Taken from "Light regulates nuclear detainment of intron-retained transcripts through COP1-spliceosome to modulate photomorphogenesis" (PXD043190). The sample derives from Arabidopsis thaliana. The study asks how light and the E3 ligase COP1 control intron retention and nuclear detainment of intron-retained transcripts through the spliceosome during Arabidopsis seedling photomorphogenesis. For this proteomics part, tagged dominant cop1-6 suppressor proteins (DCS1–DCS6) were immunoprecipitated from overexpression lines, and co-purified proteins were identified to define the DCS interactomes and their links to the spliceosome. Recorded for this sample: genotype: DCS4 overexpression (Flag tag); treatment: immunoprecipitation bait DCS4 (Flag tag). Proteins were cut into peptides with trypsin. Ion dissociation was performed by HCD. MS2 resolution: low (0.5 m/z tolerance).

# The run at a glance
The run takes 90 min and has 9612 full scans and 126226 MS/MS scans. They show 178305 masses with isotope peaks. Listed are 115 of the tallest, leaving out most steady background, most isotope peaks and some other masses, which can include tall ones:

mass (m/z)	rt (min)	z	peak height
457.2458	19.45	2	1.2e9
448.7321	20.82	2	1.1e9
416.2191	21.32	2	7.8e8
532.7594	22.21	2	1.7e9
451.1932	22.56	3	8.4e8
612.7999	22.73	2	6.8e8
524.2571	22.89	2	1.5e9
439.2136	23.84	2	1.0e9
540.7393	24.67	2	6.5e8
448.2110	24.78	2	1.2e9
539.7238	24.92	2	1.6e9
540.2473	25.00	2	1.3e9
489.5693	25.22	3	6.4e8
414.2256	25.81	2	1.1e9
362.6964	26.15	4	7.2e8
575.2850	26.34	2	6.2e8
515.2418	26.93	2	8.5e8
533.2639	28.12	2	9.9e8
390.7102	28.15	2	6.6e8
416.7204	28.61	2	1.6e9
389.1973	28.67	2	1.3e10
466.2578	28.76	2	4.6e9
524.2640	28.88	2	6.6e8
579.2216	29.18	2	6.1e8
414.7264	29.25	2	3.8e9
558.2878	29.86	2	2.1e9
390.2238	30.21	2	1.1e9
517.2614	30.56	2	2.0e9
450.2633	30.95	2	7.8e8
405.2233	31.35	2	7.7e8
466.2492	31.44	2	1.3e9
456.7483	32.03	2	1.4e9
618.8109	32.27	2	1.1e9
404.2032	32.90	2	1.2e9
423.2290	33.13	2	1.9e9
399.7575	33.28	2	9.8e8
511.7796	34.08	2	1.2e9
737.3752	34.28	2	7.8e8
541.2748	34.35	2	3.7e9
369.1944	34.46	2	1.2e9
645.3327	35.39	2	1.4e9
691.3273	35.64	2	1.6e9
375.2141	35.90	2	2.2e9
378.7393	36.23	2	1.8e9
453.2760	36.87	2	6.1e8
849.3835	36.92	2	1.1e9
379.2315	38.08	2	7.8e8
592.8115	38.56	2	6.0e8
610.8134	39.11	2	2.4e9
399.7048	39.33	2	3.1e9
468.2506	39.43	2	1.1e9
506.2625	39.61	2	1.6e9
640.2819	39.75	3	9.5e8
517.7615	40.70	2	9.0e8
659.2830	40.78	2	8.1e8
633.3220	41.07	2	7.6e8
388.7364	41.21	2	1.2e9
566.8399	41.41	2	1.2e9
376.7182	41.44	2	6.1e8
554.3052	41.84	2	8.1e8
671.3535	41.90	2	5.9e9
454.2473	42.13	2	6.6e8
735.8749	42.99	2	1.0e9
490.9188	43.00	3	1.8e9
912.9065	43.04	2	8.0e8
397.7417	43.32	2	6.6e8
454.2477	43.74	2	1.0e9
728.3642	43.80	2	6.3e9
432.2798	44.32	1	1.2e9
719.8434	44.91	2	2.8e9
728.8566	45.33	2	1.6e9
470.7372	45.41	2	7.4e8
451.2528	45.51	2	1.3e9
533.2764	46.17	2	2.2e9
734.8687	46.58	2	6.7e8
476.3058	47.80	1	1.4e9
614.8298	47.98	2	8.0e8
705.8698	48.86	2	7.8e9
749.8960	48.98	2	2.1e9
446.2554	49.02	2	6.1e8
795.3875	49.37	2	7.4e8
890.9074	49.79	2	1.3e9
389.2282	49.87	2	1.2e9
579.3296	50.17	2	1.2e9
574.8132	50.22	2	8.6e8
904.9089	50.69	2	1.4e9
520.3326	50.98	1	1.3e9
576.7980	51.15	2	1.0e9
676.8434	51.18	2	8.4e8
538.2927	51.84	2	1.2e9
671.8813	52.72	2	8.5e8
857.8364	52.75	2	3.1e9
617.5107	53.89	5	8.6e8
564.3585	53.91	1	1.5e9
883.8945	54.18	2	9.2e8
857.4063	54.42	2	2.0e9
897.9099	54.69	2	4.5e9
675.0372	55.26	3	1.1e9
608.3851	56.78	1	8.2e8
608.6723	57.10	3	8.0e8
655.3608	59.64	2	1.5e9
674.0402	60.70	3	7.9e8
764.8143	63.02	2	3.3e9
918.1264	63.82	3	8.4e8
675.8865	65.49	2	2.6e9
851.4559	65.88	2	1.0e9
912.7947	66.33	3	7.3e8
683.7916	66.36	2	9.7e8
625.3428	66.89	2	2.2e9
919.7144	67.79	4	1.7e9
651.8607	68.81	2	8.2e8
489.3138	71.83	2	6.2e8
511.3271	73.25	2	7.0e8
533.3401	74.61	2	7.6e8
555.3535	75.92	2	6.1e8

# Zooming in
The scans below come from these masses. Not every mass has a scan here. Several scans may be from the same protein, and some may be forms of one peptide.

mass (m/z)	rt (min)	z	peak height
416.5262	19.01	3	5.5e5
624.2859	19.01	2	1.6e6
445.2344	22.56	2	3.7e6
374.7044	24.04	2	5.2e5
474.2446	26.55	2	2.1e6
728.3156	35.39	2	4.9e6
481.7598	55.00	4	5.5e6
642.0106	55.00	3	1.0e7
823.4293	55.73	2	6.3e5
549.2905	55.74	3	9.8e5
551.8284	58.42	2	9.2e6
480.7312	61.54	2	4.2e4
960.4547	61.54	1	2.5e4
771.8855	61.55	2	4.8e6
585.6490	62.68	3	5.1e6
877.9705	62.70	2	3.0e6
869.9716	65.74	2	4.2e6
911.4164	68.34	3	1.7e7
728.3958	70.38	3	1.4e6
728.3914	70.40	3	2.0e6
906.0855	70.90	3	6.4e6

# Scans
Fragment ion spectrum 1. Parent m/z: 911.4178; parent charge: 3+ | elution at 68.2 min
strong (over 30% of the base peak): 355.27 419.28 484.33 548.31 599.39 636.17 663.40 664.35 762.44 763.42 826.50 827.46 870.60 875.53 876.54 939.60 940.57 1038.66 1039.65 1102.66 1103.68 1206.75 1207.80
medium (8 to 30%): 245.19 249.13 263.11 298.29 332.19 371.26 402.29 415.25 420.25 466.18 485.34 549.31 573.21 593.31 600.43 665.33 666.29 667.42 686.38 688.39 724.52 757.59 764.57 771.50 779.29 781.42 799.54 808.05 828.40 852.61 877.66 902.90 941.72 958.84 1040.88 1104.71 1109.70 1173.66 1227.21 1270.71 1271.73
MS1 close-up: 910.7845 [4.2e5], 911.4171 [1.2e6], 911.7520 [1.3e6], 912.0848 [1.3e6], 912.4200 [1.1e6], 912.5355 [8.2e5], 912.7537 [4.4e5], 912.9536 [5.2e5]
Interpretation: ALLGEDSLASEFDNPAYLYDEPM[+15.9949]R
Probability: 0.99
Labelled peaks: y6 at 826.50; y7 at 939.60; y8 at 1102.66; y6 iso1 at 827.46; b5 at 484.33; y4 at 548.31; y7 iso1 at 940.57; y5 at 663.40; b6 at 599.39; b4 at 355.27; y3 at 419.28; y8 iso1 at 1103.68; y10^2+ at 636.17; b9 at 870.60; b8 at 799.54; y10 at 1270.71; y10 iso1 at 1271.73; b5 iso1 at 485.34; b6 iso1 at 600.43; b9-18 at 852.61; b8-18 at 781.42; y4 iso1 at 549.31; y3 iso1 at 420.25; y9 at 1173.66; b7 at 686.38; y3-17 at 402.29; a8 or b15-18^2+ at 771.50; b3 at 298.29

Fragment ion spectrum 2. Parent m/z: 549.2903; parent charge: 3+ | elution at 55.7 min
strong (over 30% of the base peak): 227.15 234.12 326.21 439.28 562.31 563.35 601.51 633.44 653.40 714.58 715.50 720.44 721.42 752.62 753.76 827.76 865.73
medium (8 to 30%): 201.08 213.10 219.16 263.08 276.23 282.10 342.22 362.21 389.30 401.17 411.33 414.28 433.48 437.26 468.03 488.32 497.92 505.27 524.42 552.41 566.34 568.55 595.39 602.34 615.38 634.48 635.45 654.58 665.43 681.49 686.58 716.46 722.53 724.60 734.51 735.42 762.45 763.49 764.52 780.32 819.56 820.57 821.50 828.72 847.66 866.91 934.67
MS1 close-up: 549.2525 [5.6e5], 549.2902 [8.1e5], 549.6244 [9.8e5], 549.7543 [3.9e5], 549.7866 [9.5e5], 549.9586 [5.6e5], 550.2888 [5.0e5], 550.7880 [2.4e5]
Interpretation: FKPDIILVSAGYDAH
Probability: 0.99
Labelled peaks: y7 at 720.44; b6 at 714.58; y5 at 562.31; y6 at 633.44; y2 at 227.15; b7 at 827.76; y7 iso1 at 721.42; b6 iso1 at 715.50; b5 at 601.51; y3 at 342.22; y8 at 819.56; b7 iso1 at 828.72; y6 iso1 at 634.48; b5 iso1 at 602.34; y4 at 505.27; b2 at 276.23; b4 at 488.32; y6-18 at 615.38

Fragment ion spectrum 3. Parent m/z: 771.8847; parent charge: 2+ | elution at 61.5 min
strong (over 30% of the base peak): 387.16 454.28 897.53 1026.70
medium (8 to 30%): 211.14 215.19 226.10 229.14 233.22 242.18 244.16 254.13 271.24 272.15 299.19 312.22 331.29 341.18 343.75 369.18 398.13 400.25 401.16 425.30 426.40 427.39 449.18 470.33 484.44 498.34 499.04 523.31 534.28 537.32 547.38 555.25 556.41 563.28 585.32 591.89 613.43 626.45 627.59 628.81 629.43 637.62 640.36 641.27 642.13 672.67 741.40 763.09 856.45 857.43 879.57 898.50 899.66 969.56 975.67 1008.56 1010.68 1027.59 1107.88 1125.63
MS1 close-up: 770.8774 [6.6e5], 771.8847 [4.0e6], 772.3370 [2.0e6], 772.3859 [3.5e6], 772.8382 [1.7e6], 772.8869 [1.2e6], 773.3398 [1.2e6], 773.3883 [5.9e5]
Interpretation: AGDPITADDLGVGGALT
Probability: 0.99
Labelled peaks: b11 at 1026.70; b5 at 454.28; y2 at 233.22; b11 iso1 at 1027.59; b4 at 341.18; b6 at 555.25; y2-18 at 215.19; b3 at 244.16; b7 at 626.45; b11-18 at 1008.56; b10 at 969.56; b3-18 at 226.10; b12 at 1125.63; precursor-18^2+ at 763.09; y5-18 at 400.25; b6-18 at 537.32; b9 at 856.45; b8 at 741.40

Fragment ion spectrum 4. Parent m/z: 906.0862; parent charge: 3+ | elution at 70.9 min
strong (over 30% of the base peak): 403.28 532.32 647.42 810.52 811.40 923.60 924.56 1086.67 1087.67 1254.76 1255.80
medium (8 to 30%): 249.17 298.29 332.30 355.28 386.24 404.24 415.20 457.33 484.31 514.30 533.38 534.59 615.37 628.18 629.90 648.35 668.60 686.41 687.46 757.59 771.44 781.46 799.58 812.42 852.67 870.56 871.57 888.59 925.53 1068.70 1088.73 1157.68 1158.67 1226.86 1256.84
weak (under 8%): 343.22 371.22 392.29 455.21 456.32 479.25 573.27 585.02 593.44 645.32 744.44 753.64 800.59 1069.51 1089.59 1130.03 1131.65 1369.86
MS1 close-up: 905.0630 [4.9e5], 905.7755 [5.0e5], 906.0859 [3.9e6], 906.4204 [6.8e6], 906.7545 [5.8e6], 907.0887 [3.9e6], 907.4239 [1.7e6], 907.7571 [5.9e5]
Relative to scan 1, this peptide measures about 15.99 Da lighter. The peaks in common include that scan's b3, b4, b5, b7, b8 and b9. Shifted by that mass: scan 1's y3 to 403.28, y4 to 532.32, y5 to 647.42, y6 to 810.52, y7 to 923.60.
Interpretation: ALLGEDSLASEFDNPAYLYDEPMR
Probability: 0.99
Labelled peaks: y8 or b11 at 1086.67; y6 at 810.52; y7 at 923.60; y4 at 532.32; y3 at 403.28; y6 iso1 at 811.40; y7 iso1 at 924.56; y10 at 1254.76; y5 at 647.42; y10 iso1 at 1255.80; y4 iso1 at 533.38; y3-17 at 386.24; y5 iso1 at 648.35; b9 at 870.56; y3 iso1 at 404.24; y10^2+ at 628.18; b17-18^2+ at 888.59; y9 at 1157.68; b8 at 799.58; b9 iso1 at 871.57; b7 at 686.41; b5 at 484.31; b11-18 or y8-18 at 1068.70; y4-18 at 514.30; b4 at 355.28; b8-18 at 781.46; b9-18 at 852.67; b3 at 298.29; b8 iso1 at 800.59

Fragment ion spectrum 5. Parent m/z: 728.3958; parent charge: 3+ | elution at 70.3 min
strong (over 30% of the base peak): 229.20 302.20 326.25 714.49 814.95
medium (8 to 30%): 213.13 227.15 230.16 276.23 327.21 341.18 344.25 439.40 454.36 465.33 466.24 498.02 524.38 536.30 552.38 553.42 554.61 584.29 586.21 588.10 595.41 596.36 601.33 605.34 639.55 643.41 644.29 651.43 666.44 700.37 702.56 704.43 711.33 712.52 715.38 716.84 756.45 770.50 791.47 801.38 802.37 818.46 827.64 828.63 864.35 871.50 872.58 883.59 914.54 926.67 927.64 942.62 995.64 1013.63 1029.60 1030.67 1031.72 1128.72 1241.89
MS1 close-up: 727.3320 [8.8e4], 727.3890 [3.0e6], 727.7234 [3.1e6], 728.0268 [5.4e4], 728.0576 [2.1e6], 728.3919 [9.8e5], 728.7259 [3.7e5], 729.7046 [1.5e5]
Relative to scan 2, this peptide measures about 537.32 Da heavier. Shared peaks include that scan's b2, b5, b6 and b7.
Interpretation: FKPDIILVSAGYDAHVLDPL
Probability: 0.90
Labelled peaks: y2 at 229.20; b6 at 714.49; y3-18 at 326.25; b7 at 827.64; b6 iso1 at 715.38; b5 at 601.33; b7 iso1 at 828.63; y3 at 344.25; b2 at 276.23; b9 at 1013.63; b8 at 926.67; b9-18 at 995.64; b16^2+ at 864.35

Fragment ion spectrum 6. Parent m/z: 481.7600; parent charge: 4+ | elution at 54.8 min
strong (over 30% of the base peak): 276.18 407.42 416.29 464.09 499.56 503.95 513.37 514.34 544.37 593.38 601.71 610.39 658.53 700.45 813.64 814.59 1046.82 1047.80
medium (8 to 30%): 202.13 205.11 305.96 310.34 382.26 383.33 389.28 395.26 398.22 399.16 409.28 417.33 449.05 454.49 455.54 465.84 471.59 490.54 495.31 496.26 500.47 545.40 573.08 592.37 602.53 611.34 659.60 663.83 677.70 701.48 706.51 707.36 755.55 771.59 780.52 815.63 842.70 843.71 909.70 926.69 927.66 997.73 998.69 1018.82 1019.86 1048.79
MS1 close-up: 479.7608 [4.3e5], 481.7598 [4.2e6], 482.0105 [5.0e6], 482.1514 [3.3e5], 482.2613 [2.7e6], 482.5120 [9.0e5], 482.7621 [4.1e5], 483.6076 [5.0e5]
Interpretation: NSVDPPIGFALIRPPGHH
Probability: 0.99
Labelled peaks: y11^2+ at 601.71; b5 at 513.37; y8^2+ or b9^2+ at 464.09; y9^2+ at 499.56; b4 at 416.29; y5 at 544.37; b6 at 610.39; y7 at 813.64; b6-17 at 593.38; y14^3+ at 503.95; y7^2+ at 407.42; b5 iso1 at 514.34; y6 at 700.45; b5-18 at 495.31; y9 at 997.73; b6-18 at 592.37; y8 at 926.69; b6 iso1 at 611.34; y5 iso1 at 545.40; b4-18 at 398.22; y10^2+ at 573.08; b2 at 202.13; b8 at 780.52; y6 iso1 at 701.48; y13^2+ or b7-17 at 706.51; b4 iso1 at 417.33

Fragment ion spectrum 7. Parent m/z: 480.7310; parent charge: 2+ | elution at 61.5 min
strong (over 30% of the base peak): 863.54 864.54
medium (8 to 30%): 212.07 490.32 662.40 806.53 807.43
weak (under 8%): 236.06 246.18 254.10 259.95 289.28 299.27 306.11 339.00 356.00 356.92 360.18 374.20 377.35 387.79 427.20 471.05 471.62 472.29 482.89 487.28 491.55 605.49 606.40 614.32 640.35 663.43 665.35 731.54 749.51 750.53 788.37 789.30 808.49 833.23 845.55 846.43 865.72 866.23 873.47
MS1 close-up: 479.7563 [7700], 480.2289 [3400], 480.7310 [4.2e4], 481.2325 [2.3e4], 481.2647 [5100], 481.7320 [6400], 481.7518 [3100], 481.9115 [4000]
Interpretation: PGGSGDIAMR
Probability: 0.99
Labelled peaks: y9 at 863.54; y9 iso1 at 864.54; y8 at 806.53; y4 at 490.32; y8 iso1 at 807.43; y6 at 662.40; b3 at 212.07; y7 at 749.51; y9-18 at 845.55; y6 iso1 at 663.43; y3 at 377.35; y2-17 at 289.28; y7 iso1 at 750.53; y5 at 605.49; y3-17 at 360.18

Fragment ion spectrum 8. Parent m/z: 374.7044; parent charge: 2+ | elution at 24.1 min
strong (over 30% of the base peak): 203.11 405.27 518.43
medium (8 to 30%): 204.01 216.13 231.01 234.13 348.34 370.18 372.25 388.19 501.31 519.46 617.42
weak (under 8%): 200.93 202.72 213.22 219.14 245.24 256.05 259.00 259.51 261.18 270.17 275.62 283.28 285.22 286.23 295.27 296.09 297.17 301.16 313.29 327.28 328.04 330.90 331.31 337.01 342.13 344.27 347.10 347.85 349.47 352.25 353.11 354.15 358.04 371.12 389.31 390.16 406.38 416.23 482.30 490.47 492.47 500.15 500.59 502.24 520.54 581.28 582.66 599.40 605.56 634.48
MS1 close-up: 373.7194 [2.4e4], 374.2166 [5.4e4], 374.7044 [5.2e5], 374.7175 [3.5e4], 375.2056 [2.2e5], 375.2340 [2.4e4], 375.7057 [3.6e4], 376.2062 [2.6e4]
Interpretation: MVIGNSK
Probability: 0.95
Labelled peaks: a2 or y4^2+ at 203.11; y5 at 518.43; y4 at 405.27; y2 at 234.13; y5 iso1 at 519.46; b2 at 231.01; y6 at 617.42; y4-17 at 388.19; y3 at 348.34; y5-17 at 501.31; y2-18 at 216.13; y4 iso1 at 406.38; b2-18 at 213.22; y5-17 iso1 at 502.24; b3 at 344.27; y4-17 iso1 at 389.31; y6-18 at 599.40

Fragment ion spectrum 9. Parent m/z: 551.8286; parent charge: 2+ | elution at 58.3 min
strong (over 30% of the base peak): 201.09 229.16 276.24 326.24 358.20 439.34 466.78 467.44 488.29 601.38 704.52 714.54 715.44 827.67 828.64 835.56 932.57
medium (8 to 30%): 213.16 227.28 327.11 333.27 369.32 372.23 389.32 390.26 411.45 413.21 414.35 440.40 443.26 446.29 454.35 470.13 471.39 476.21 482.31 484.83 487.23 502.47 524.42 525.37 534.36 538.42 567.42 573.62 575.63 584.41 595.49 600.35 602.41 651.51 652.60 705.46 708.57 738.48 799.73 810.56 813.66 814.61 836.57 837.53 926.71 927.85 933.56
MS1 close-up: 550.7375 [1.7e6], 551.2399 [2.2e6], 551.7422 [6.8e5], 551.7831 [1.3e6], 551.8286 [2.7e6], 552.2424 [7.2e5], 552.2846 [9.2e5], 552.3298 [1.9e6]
Compared with scan 2, the neutral mass is about 543.21 Da lighter. Recurring here: that scan's b4, b5 and b6.
Interpretation: FKPDIILVSA
Probability: 0.98
Labelled peaks: b6 at 714.54; y8 at 827.67; b6 iso1 at 715.44; b4 at 488.29; y8 iso1 at 828.64; b5 at 601.38; y3 or b2 at 276.24; b8 at 926.71; b4-17 at 471.39; b8 iso1 at 927.85; y5 at 502.47; b5 iso1 at 602.41; b5-17 at 584.41; y4 at 389.32; b7-17 at 810.56

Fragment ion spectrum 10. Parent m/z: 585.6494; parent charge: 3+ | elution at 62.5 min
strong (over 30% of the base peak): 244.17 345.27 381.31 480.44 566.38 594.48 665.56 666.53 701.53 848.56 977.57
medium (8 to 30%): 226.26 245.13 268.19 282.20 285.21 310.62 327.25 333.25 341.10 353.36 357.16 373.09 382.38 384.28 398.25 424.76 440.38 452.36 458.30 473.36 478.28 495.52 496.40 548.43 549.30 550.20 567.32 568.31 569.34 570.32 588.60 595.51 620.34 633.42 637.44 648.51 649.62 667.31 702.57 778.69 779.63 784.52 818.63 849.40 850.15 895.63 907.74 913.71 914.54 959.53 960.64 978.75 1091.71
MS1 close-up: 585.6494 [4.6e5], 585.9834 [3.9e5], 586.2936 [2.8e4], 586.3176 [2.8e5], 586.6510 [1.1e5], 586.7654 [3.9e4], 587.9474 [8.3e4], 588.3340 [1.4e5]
Interpretation: VPAIVNALEM[+15.9949]NELTPK
Probability: 0.99
Labelled peaks: y2 at 244.17; b7 at 665.56; b6 at 594.48; y7 at 848.56; y3 at 345.27; y6 at 701.53; y8 at 977.57; b4 at 381.31; b7 iso1 at 666.53; b5 at 480.44; b6 iso1 at 595.51; y7 iso1 at 849.40; y8 iso1 at 978.75; y4 at 458.30; a4 at 353.36; b12^2+ at 649.62; y4-18 at 440.38; y2-18 at 226.26; b7-17 at 648.51; b3 at 268.19; y6 iso1 at 702.57; b4 iso1 at 382.38

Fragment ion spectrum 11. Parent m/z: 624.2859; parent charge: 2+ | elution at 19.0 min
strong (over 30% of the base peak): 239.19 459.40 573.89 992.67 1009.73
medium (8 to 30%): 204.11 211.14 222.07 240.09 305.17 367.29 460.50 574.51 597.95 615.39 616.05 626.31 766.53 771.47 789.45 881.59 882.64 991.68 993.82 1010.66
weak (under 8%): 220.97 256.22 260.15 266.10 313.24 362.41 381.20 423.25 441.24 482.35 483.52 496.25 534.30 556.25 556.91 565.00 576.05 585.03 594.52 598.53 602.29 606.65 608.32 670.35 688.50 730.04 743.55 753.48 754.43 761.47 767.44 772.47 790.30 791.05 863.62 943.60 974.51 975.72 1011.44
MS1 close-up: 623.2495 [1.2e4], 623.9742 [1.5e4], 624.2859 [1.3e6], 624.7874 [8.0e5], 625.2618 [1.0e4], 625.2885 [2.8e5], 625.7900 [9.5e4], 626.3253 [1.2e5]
Interpretation: THQDGSYPGTGK
Probability: 0.99
Labelled peaks: b2 at 239.19; y5 at 459.40; y10 at 1009.73; y11^2+ at 573.89; y9 at 881.59; y10 iso1 at 1010.66; b3 at 367.29; y5 iso1 at 460.50; y8 at 766.53; y2 at 204.11; y9 iso1 at 882.64; b7 at 789.45; b7-18 at 771.47; precursor-18^2+ at 615.39; a2 at 211.14; b6 at 626.31; y10-18 at 991.68; y3 at 305.17; y8 iso1 at 767.44; b4 at 482.35; y4 at 362.41; b6-18 at 608.32; b7 iso1 at 790.30; y9-18 at 863.62; b9 at 943.60; b4 iso1 at 483.52; a7 at 761.47

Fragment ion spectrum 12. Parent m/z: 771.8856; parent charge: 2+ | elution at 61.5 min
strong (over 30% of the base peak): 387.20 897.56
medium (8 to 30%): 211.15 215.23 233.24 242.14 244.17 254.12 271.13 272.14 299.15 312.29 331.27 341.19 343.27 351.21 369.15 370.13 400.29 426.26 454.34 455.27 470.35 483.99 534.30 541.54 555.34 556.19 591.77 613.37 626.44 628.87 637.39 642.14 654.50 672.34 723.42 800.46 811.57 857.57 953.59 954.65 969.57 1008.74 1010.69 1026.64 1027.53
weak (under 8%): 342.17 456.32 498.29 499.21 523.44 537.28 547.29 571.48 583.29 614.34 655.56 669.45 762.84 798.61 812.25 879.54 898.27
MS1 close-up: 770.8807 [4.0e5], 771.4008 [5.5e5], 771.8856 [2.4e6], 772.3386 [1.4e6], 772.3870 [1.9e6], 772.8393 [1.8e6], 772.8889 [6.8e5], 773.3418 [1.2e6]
Same precursor as scan 3 and at about the same time. Shared peaks include scan 3's b3, b4, b5, b6, b7, b10, b11 and y2.
Interpretation: AGDPITADDLGVGGALT
Probability: 0.99
Labelled peaks: b5 at 454.34; b11 at 1026.64; y2 at 233.24; b4 at 341.19; b3 at 244.17; b11 iso1 at 1027.53; y4-18 at 343.27; a5 at 426.26; b7 at 626.44; b10 at 969.57; b6 at 555.34; y2-18 at 215.23; b8-18 at 723.42; y5-18 at 400.29; b6-18 at 537.28; y8-18 at 669.45

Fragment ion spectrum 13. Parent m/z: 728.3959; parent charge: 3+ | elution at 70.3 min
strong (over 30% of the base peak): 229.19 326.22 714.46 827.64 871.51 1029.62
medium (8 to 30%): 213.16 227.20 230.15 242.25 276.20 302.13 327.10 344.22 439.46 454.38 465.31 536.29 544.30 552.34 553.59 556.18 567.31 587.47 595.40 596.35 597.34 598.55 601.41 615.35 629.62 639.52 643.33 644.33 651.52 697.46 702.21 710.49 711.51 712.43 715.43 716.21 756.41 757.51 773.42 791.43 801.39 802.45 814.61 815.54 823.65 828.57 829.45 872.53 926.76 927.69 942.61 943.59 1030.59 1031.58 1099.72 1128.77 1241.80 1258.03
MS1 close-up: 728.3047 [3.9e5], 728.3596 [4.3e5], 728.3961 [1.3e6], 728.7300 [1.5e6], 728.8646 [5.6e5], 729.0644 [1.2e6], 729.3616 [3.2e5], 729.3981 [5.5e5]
The same precursor as scan 5 and at about the same time. Shared peaks include scan 5's b2, b5, b6, b7, b8, y2 and y3.
Interpretation: FKPDIILVSAGYDAHVLDPL
Probability: 0.99
Labelled peaks: y2 at 229.19; b6 at 714.46; b7 at 827.64; y3-18 at 326.22; b15^2+ at 814.61; y3 at 344.22; b6 iso1 at 715.43; b2 at 276.20; b7 iso1 at 828.57; b8 at 926.76; b5 at 601.41; b6-17 at 697.46; y12^2+ at 629.62; b13^2+ at 710.49; y10 at 1099.72; b8 iso1 at 927.69

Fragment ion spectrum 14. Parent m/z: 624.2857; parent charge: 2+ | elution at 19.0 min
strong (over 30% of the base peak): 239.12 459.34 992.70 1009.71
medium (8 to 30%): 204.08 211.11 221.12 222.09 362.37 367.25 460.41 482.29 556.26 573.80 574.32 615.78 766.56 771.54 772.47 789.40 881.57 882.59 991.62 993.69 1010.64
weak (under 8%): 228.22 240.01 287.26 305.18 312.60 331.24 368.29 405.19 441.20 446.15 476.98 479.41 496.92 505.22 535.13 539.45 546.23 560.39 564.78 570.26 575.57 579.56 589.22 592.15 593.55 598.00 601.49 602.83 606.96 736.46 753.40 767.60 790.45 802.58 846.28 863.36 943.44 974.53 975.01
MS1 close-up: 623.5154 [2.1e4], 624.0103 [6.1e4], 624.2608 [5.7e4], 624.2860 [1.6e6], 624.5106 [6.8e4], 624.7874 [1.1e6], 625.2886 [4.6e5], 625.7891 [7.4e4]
Same precursor as scan 11 and at about the same time. Recurring here: scan 11's y2, y3, y4, y5, y8, y9, y10 and y11^2+.
Interpretation: THQDGSYPGTGK
Probability: 0.99
Labelled peaks: y5 at 459.34; b2 at 239.12; y10 at 1009.71; y11^2+ at 573.80; y9 at 881.57; y10 iso1 at 1010.64; y5 iso1 at 460.41; b7-18 at 771.54; y4 at 362.37; y8 at 766.56; b3 at 367.25; b7 at 789.40; y2 at 204.08; y9 iso1 at 882.59; b4 at 482.29; a2 at 211.11; y10-18 at 991.62; b2-18 at 221.12; y3 at 305.18; b7 iso1 at 790.45; y8 iso1 at 767.60; b5 at 539.45; y3-18 at 287.26; b9 at 943.44

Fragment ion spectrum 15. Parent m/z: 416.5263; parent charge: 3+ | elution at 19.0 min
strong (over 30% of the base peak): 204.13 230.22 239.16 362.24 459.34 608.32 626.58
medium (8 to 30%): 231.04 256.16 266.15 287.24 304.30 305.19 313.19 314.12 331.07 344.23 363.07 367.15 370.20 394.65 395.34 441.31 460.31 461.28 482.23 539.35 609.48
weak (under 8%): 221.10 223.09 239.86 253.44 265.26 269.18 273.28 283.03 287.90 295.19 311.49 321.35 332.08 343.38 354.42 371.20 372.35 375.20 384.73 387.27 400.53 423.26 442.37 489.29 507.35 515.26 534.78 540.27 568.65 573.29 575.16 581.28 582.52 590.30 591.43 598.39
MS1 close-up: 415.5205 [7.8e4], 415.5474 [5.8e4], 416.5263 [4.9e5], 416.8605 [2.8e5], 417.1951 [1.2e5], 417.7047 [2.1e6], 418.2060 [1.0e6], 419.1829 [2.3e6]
Same neutral mass as scan 11, at another charge and at about the same time. The peaks in common include that scan's b2, b3, b4, y2, y3, y4 and y5.
Interpretation: THQDGSYPGTGK
Probability: 0.99
Labelled peaks: y5 at 459.34; y5^2+ at 230.22; b2 at 239.16; y4 at 362.24; b6-18 at 608.32; y2 at 204.13; y5 iso1 at 460.31; b7^2+ at 395.34; y3 at 305.19; y9^2+ or y5-18 at 441.31; b3 at 367.15; y4-18 at 344.23; y4 iso1 at 363.07; y3-18 at 287.24; b5 at 539.35; b4 at 482.23; b5 iso1 at 540.27

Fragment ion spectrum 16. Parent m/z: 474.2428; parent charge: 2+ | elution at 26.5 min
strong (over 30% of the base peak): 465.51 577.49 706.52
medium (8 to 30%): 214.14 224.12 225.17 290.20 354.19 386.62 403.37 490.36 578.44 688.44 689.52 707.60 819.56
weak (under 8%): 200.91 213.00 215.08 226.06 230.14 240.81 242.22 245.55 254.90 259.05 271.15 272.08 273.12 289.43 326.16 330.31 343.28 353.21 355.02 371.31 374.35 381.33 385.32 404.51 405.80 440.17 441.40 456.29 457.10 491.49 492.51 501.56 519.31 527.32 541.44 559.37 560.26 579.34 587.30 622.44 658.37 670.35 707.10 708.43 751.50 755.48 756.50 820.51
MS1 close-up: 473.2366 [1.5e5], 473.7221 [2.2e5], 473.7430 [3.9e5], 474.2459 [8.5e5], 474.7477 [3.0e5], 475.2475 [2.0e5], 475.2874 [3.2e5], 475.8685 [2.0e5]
Interpretation: QLESSIDR
Probability: 0.99
Labelled peaks: precursor-18^2+ at 465.51; y5 at 577.49; y6 at 706.52; y3 at 403.37; y2 at 290.20; y4 at 490.36; y6-18 at 688.44; a2 at 214.14; y5 iso1 at 578.44; b2-17 at 225.17; b2-18 at 224.12; y7 at 819.56; y6-18 iso1 at 689.52; b3-17 at 354.19; b4-17 at 441.40; y4 iso1 at 491.49; b2 at 242.22; y5-18 at 559.37; b3-18 at 353.21; b7-18 at 755.48; b3 at 371.31; b5-18 at 527.32; y3-18 at 385.32; b3-17 iso1 at 355.02; y5-18 iso1 at 560.26; y3 iso1 at 404.51; a3 at 343.28; b6 at 658.37

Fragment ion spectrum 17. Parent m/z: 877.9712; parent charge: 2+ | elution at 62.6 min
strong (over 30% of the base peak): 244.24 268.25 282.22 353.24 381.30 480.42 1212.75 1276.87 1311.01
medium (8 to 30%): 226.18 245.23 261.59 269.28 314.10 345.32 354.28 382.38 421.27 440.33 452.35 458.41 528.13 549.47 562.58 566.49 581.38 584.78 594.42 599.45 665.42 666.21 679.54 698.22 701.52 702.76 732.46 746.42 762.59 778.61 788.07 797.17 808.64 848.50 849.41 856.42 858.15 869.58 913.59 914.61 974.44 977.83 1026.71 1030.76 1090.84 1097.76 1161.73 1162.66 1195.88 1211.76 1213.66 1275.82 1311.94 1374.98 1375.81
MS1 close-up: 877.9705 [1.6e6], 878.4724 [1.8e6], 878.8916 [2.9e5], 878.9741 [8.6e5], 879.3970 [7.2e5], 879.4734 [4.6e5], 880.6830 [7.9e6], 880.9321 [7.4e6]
Same neutral mass as scan 10, in a different charge state and at about the same time. Shared peaks include scan 10's b5, b6, b7, y2, y3, y4, y6 and y7.
Interpretation: VPAIVNALEM[+15.9949]NELTPK
Probability: 0.99
Labelled peaks: b4 at 381.30; y2 at 244.24; b3 at 268.25; a4 at 353.24; b5 at 480.42; y11 at 1275.82; y3 at 345.32; y12 at 1374.98; y2-18 at 226.18; y12 iso1 at 1375.81; y10 at 1161.73; b7 at 665.42; b6 at 594.42; y9 at 1090.84; y6 at 701.52; y4-18 at 440.33; b8 at 778.61; b4 iso1 at 382.38; a6 at 566.49; a5 at 452.35; y7 at 848.50; y10^2+ at 581.38; y4 at 458.41

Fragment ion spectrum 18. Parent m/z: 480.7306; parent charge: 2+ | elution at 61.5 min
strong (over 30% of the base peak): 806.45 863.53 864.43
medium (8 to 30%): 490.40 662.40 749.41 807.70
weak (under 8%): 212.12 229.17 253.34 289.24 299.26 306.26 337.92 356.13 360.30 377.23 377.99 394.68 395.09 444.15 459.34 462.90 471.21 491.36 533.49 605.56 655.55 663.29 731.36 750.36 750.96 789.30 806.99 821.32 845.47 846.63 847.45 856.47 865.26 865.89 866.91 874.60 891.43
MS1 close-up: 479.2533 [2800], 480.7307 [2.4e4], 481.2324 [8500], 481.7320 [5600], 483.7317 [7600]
Same precursor as scan 7 and at about the same time. Shared peaks include that scan's b3, y3, y4, y6, y7, y8 and y9.
Interpretation: PGGSGDIAMR
Probability: 0.99
Labelled peaks: y9 at 863.53; y9 iso1 at 864.43; y8 at 806.45; y4 at 490.40; y6 at 662.40; y7 at 749.41; b3 at 212.12; y6 iso1 at 663.29; b4 at 299.26; y4 iso1 at 491.36; y3-17 at 360.30; y3 at 377.23; y9-18 at 845.47; y2 at 306.26; y2-17 at 289.24; b6 at 471.21; y7 iso1 at 750.36

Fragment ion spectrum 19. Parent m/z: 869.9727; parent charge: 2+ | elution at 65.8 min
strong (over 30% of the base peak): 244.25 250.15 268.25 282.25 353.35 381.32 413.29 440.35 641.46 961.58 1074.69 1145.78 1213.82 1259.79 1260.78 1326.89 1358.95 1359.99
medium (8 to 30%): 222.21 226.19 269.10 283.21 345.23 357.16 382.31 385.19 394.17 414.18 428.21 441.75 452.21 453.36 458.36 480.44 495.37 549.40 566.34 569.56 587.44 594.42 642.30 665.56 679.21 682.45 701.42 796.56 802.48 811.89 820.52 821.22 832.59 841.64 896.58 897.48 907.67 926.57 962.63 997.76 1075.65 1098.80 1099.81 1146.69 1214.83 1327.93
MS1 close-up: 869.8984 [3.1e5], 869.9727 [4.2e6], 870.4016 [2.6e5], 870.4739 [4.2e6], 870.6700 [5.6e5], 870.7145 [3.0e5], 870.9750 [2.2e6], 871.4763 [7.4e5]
Relative to scan 10, this peptide measures about 16.00 Da lighter. Recurring here: that scan's b4, b5, b6, b7, y2, y3, y4 and y6. Moved by the same mass: scan 10's y7 to 832.59, y8 to 961.58.
Interpretation: VPAIVNALEMNELTPK
Probability: 0.99
Labelled peaks: y11 at 1259.79; b4 at 381.32; b3 at 268.25; y2 at 244.25; a4 at 353.35; y12 at 1358.95; y11 iso1 at 1260.78; y9 at 1074.69; y12 iso1 at 1359.99; y10 at 1145.78; y8 at 961.58; y3 at 345.23; y7 at 832.59; y10 iso1 at 1146.69; b7 at 665.56; b5 at 480.44; y9 iso1 at 1075.65; y4 at 458.36; y2-18 at 226.19; y6 at 701.42; y15^2+ at 820.52; b4 iso1 at 382.31; y8 iso1 at 962.63; y5 at 587.44; b9 at 907.67; b6 at 594.42

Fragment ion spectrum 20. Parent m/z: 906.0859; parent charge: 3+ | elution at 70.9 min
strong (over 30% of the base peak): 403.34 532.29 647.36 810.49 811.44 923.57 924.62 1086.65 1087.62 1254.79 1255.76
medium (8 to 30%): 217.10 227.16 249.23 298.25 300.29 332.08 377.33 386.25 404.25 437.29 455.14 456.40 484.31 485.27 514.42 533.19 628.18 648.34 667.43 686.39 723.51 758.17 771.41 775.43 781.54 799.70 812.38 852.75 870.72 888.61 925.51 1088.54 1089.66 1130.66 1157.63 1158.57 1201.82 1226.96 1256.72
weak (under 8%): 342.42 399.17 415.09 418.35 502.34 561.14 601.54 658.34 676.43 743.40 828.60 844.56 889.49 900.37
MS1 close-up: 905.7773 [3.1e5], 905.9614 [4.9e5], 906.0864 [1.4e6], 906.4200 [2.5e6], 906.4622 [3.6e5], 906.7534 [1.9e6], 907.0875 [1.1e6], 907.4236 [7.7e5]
Same precursor as scan 4 and at about the same time. The peaks in common include that scan's y3, y4, y5, y6, y7, y9, y10 and y10^2+.
Interpretation: ALLGEDSLASEFDNPAYLYDEPMR
Probability: 0.99
Labelled peaks: y6 at 810.49; y8 or b11 at 1086.65; y7 at 923.57; y6 iso1 at 811.44; y3 at 403.34; y10 at 1254.79; y4 at 532.29; y7 iso1 at 924.62; y5 at 647.36; y10 iso1 at 1255.76; y9 at 1157.63; y9 iso1 at 1158.57; b7 at 686.39; y10^2+ at 628.18; b9 at 870.72; b17-18^2+ at 888.61; y5 iso1 at 648.34; y3 iso1 at 404.25; b5 at 484.31; b8-18 at 781.54; b6^2+ at 300.29; y4-18 at 514.42; b3 at 298.25; a5 at 456.40; precursor-18^3+ at 900.37

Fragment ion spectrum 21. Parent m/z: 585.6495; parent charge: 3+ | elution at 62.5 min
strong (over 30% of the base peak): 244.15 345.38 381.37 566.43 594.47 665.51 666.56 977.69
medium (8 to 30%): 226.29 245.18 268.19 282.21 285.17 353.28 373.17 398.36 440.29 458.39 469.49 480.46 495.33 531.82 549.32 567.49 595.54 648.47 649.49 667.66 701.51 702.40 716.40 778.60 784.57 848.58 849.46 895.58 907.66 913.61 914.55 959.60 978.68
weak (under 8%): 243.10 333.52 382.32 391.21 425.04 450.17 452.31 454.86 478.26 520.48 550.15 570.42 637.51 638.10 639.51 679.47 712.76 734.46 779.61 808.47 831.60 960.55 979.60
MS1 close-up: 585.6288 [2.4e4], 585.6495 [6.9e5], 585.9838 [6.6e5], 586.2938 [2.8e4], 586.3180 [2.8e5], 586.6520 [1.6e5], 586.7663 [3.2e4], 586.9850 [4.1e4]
Same precursor as scan 10 and at about the same time. The peaks in common include that scan's b7, b12^2+, y2, y3, y4, y6, y7 and y8.
Interpretation: VPAIVNALEM[+15.9949]NELTPK
Probability: 0.99
Labelled peaks: y2 at 244.15; b7 at 665.51; b6 at 594.47; b4 at 381.37; b7 iso1 at 666.56; y8 at 977.69; y3 at 345.38; a6 at 566.43; y6 at 701.51; y7 at 848.58; y4 at 458.39; y8 iso1 at 978.68; y7 iso1 at 849.46; b8 at 778.60; b5 at 480.46; b6 iso1 at 595.54; b12^2+ at 649.49; b3 at 268.19; b7-17 at 648.47; y6 iso1 at 702.40; y8-18 at 959.60; b9 at 907.66; y2-18 at 226.29; a7 at 637.51; y7-17 at 831.60; b4 iso1 at 382.32; b8 iso1 at 779.61; y7^2+ at 425.04; y5-17 at 570.42

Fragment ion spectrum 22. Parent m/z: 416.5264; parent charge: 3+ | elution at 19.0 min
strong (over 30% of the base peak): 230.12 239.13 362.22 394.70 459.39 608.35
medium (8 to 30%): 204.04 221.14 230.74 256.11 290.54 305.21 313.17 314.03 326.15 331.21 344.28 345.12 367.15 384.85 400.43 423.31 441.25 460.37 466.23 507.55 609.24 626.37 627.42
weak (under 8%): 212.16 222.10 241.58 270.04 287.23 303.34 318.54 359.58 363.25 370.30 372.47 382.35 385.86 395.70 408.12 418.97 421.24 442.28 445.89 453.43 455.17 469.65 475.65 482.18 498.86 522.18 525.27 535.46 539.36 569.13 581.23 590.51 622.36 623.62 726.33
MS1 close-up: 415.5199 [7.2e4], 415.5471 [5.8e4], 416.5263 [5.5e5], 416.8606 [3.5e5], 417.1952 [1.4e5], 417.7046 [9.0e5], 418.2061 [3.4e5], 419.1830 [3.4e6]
The same neutral mass as scan 11, in a different charge state and at about the same time. The peaks in common include scan 11's b2, b3, b4, b6, y2, y3, y4 and y5.
Interpretation: THQDGSYPGTGK
Probability: 0.99
Labelled peaks: y5 at 459.39; y5^2+ at 230.12; b2 at 239.13; y4 at 362.22; y3 at 305.21; b6 at 626.37; y5 iso1 at 460.37; y2 at 204.04; y9^2+ or y5-18 at 441.25; b3 at 367.15; b2-18 at 221.14; b4 at 482.18; y3-18 at 287.23; b5-17 at 522.18; b5 at 539.36; y6 at 622.36; y4 iso1 at 363.25

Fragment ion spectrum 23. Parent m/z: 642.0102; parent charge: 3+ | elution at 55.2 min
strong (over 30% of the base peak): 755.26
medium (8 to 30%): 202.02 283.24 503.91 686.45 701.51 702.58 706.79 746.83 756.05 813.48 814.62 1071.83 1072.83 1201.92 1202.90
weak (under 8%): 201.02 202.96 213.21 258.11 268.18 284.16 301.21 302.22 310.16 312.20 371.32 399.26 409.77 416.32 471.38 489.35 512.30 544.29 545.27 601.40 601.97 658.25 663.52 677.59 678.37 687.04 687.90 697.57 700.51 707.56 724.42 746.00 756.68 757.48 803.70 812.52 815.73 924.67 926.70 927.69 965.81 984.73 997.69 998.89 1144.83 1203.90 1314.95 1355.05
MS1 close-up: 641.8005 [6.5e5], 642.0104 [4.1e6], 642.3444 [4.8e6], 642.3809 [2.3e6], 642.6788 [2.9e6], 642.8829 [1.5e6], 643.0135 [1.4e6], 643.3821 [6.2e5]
The same neutral mass as scan 6, in a different charge state and at about the same time. Recurring here: that scan's b4, y5, y6, y7, y8, y9, y11^2+ and y14^3+.
Interpretation: NSVDPPIGFALIRPPGHH
Probability: 0.99
Labelled peaks: y14^2+ at 755.26; y13^2+ at 706.79; y14^3+ at 503.91; y7 at 813.48; b2 at 202.02; b3-18 at 283.24; y11 at 1201.92; b3 at 301.21; y5 at 544.29; b9 at 927.69; y6 at 700.51; y8 at 926.70; b4-17 at 399.26; y9 at 997.69; y15^2+ at 812.52; y10 at 1144.83; y11^2+ at 601.40; b4 at 416.32; y12 at 1314.95

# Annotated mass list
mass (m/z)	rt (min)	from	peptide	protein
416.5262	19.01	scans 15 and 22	THQDGSYPGTGK	HDA14
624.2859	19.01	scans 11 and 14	THQDGSYPGTGK	HDA14
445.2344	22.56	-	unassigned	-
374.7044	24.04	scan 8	MVIGNSK	THFS
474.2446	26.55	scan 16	QLESSIDR	RPN5B
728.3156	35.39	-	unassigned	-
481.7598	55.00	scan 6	NSVDPPIGFALIRPPGHH	HDA14
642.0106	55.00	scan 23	NSVDPPIGFALIRPPGHH	HDA14
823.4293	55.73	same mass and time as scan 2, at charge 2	FKPDIILVSAGYDAH	HDA14
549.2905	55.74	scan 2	FKPDIILVSAGYDAH	HDA14
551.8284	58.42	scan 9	FKPDIILVSA	HDA14
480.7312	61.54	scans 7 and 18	PGGSGDIAMR	HDA14
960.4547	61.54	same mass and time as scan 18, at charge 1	PGGSGDIAMR	HDA14
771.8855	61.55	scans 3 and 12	AGDPITADDLGVGGALT	THFS
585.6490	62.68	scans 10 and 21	VPAIVNALEM[+15.9949]NELTPK	HDA14
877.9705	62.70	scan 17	VPAIVNALEM[+15.9949]NELTPK	HDA14
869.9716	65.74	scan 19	VPAIVNALEMNELTPK	HDA14
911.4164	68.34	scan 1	ALLGEDSLASEFDNPAYLYDEPM[+15.9949]R	HDA14
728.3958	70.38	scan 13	FKPDIILVSAGYDAHVLDPL	HDA14
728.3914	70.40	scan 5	FKPDIILVSAGYDAHVLDPL	HDA14
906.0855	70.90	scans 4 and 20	ALLGEDSLASEFDNPAYLYDEPMR	HDA14

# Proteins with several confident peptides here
- Scans 1, 2, 4, 5, 6, 7, 9, 10, 11, 13, 14, 15, 17, 18, 19, 20, 21, 22 and 23: 8 peptides of Histone deacetylase 14, chloroplastic (HDA14, Q941D6). These scans cover residues 87-102, 185-202, 261-272, 291-300, 314-333 and 385-408 of its 423 residues.
- Scans 3, 8 and 12: 2 peptides of Formate--tetrahydrofolate ligase (THFS, Q9SPK5). These scans cover residues 288-311 of its 634 residues.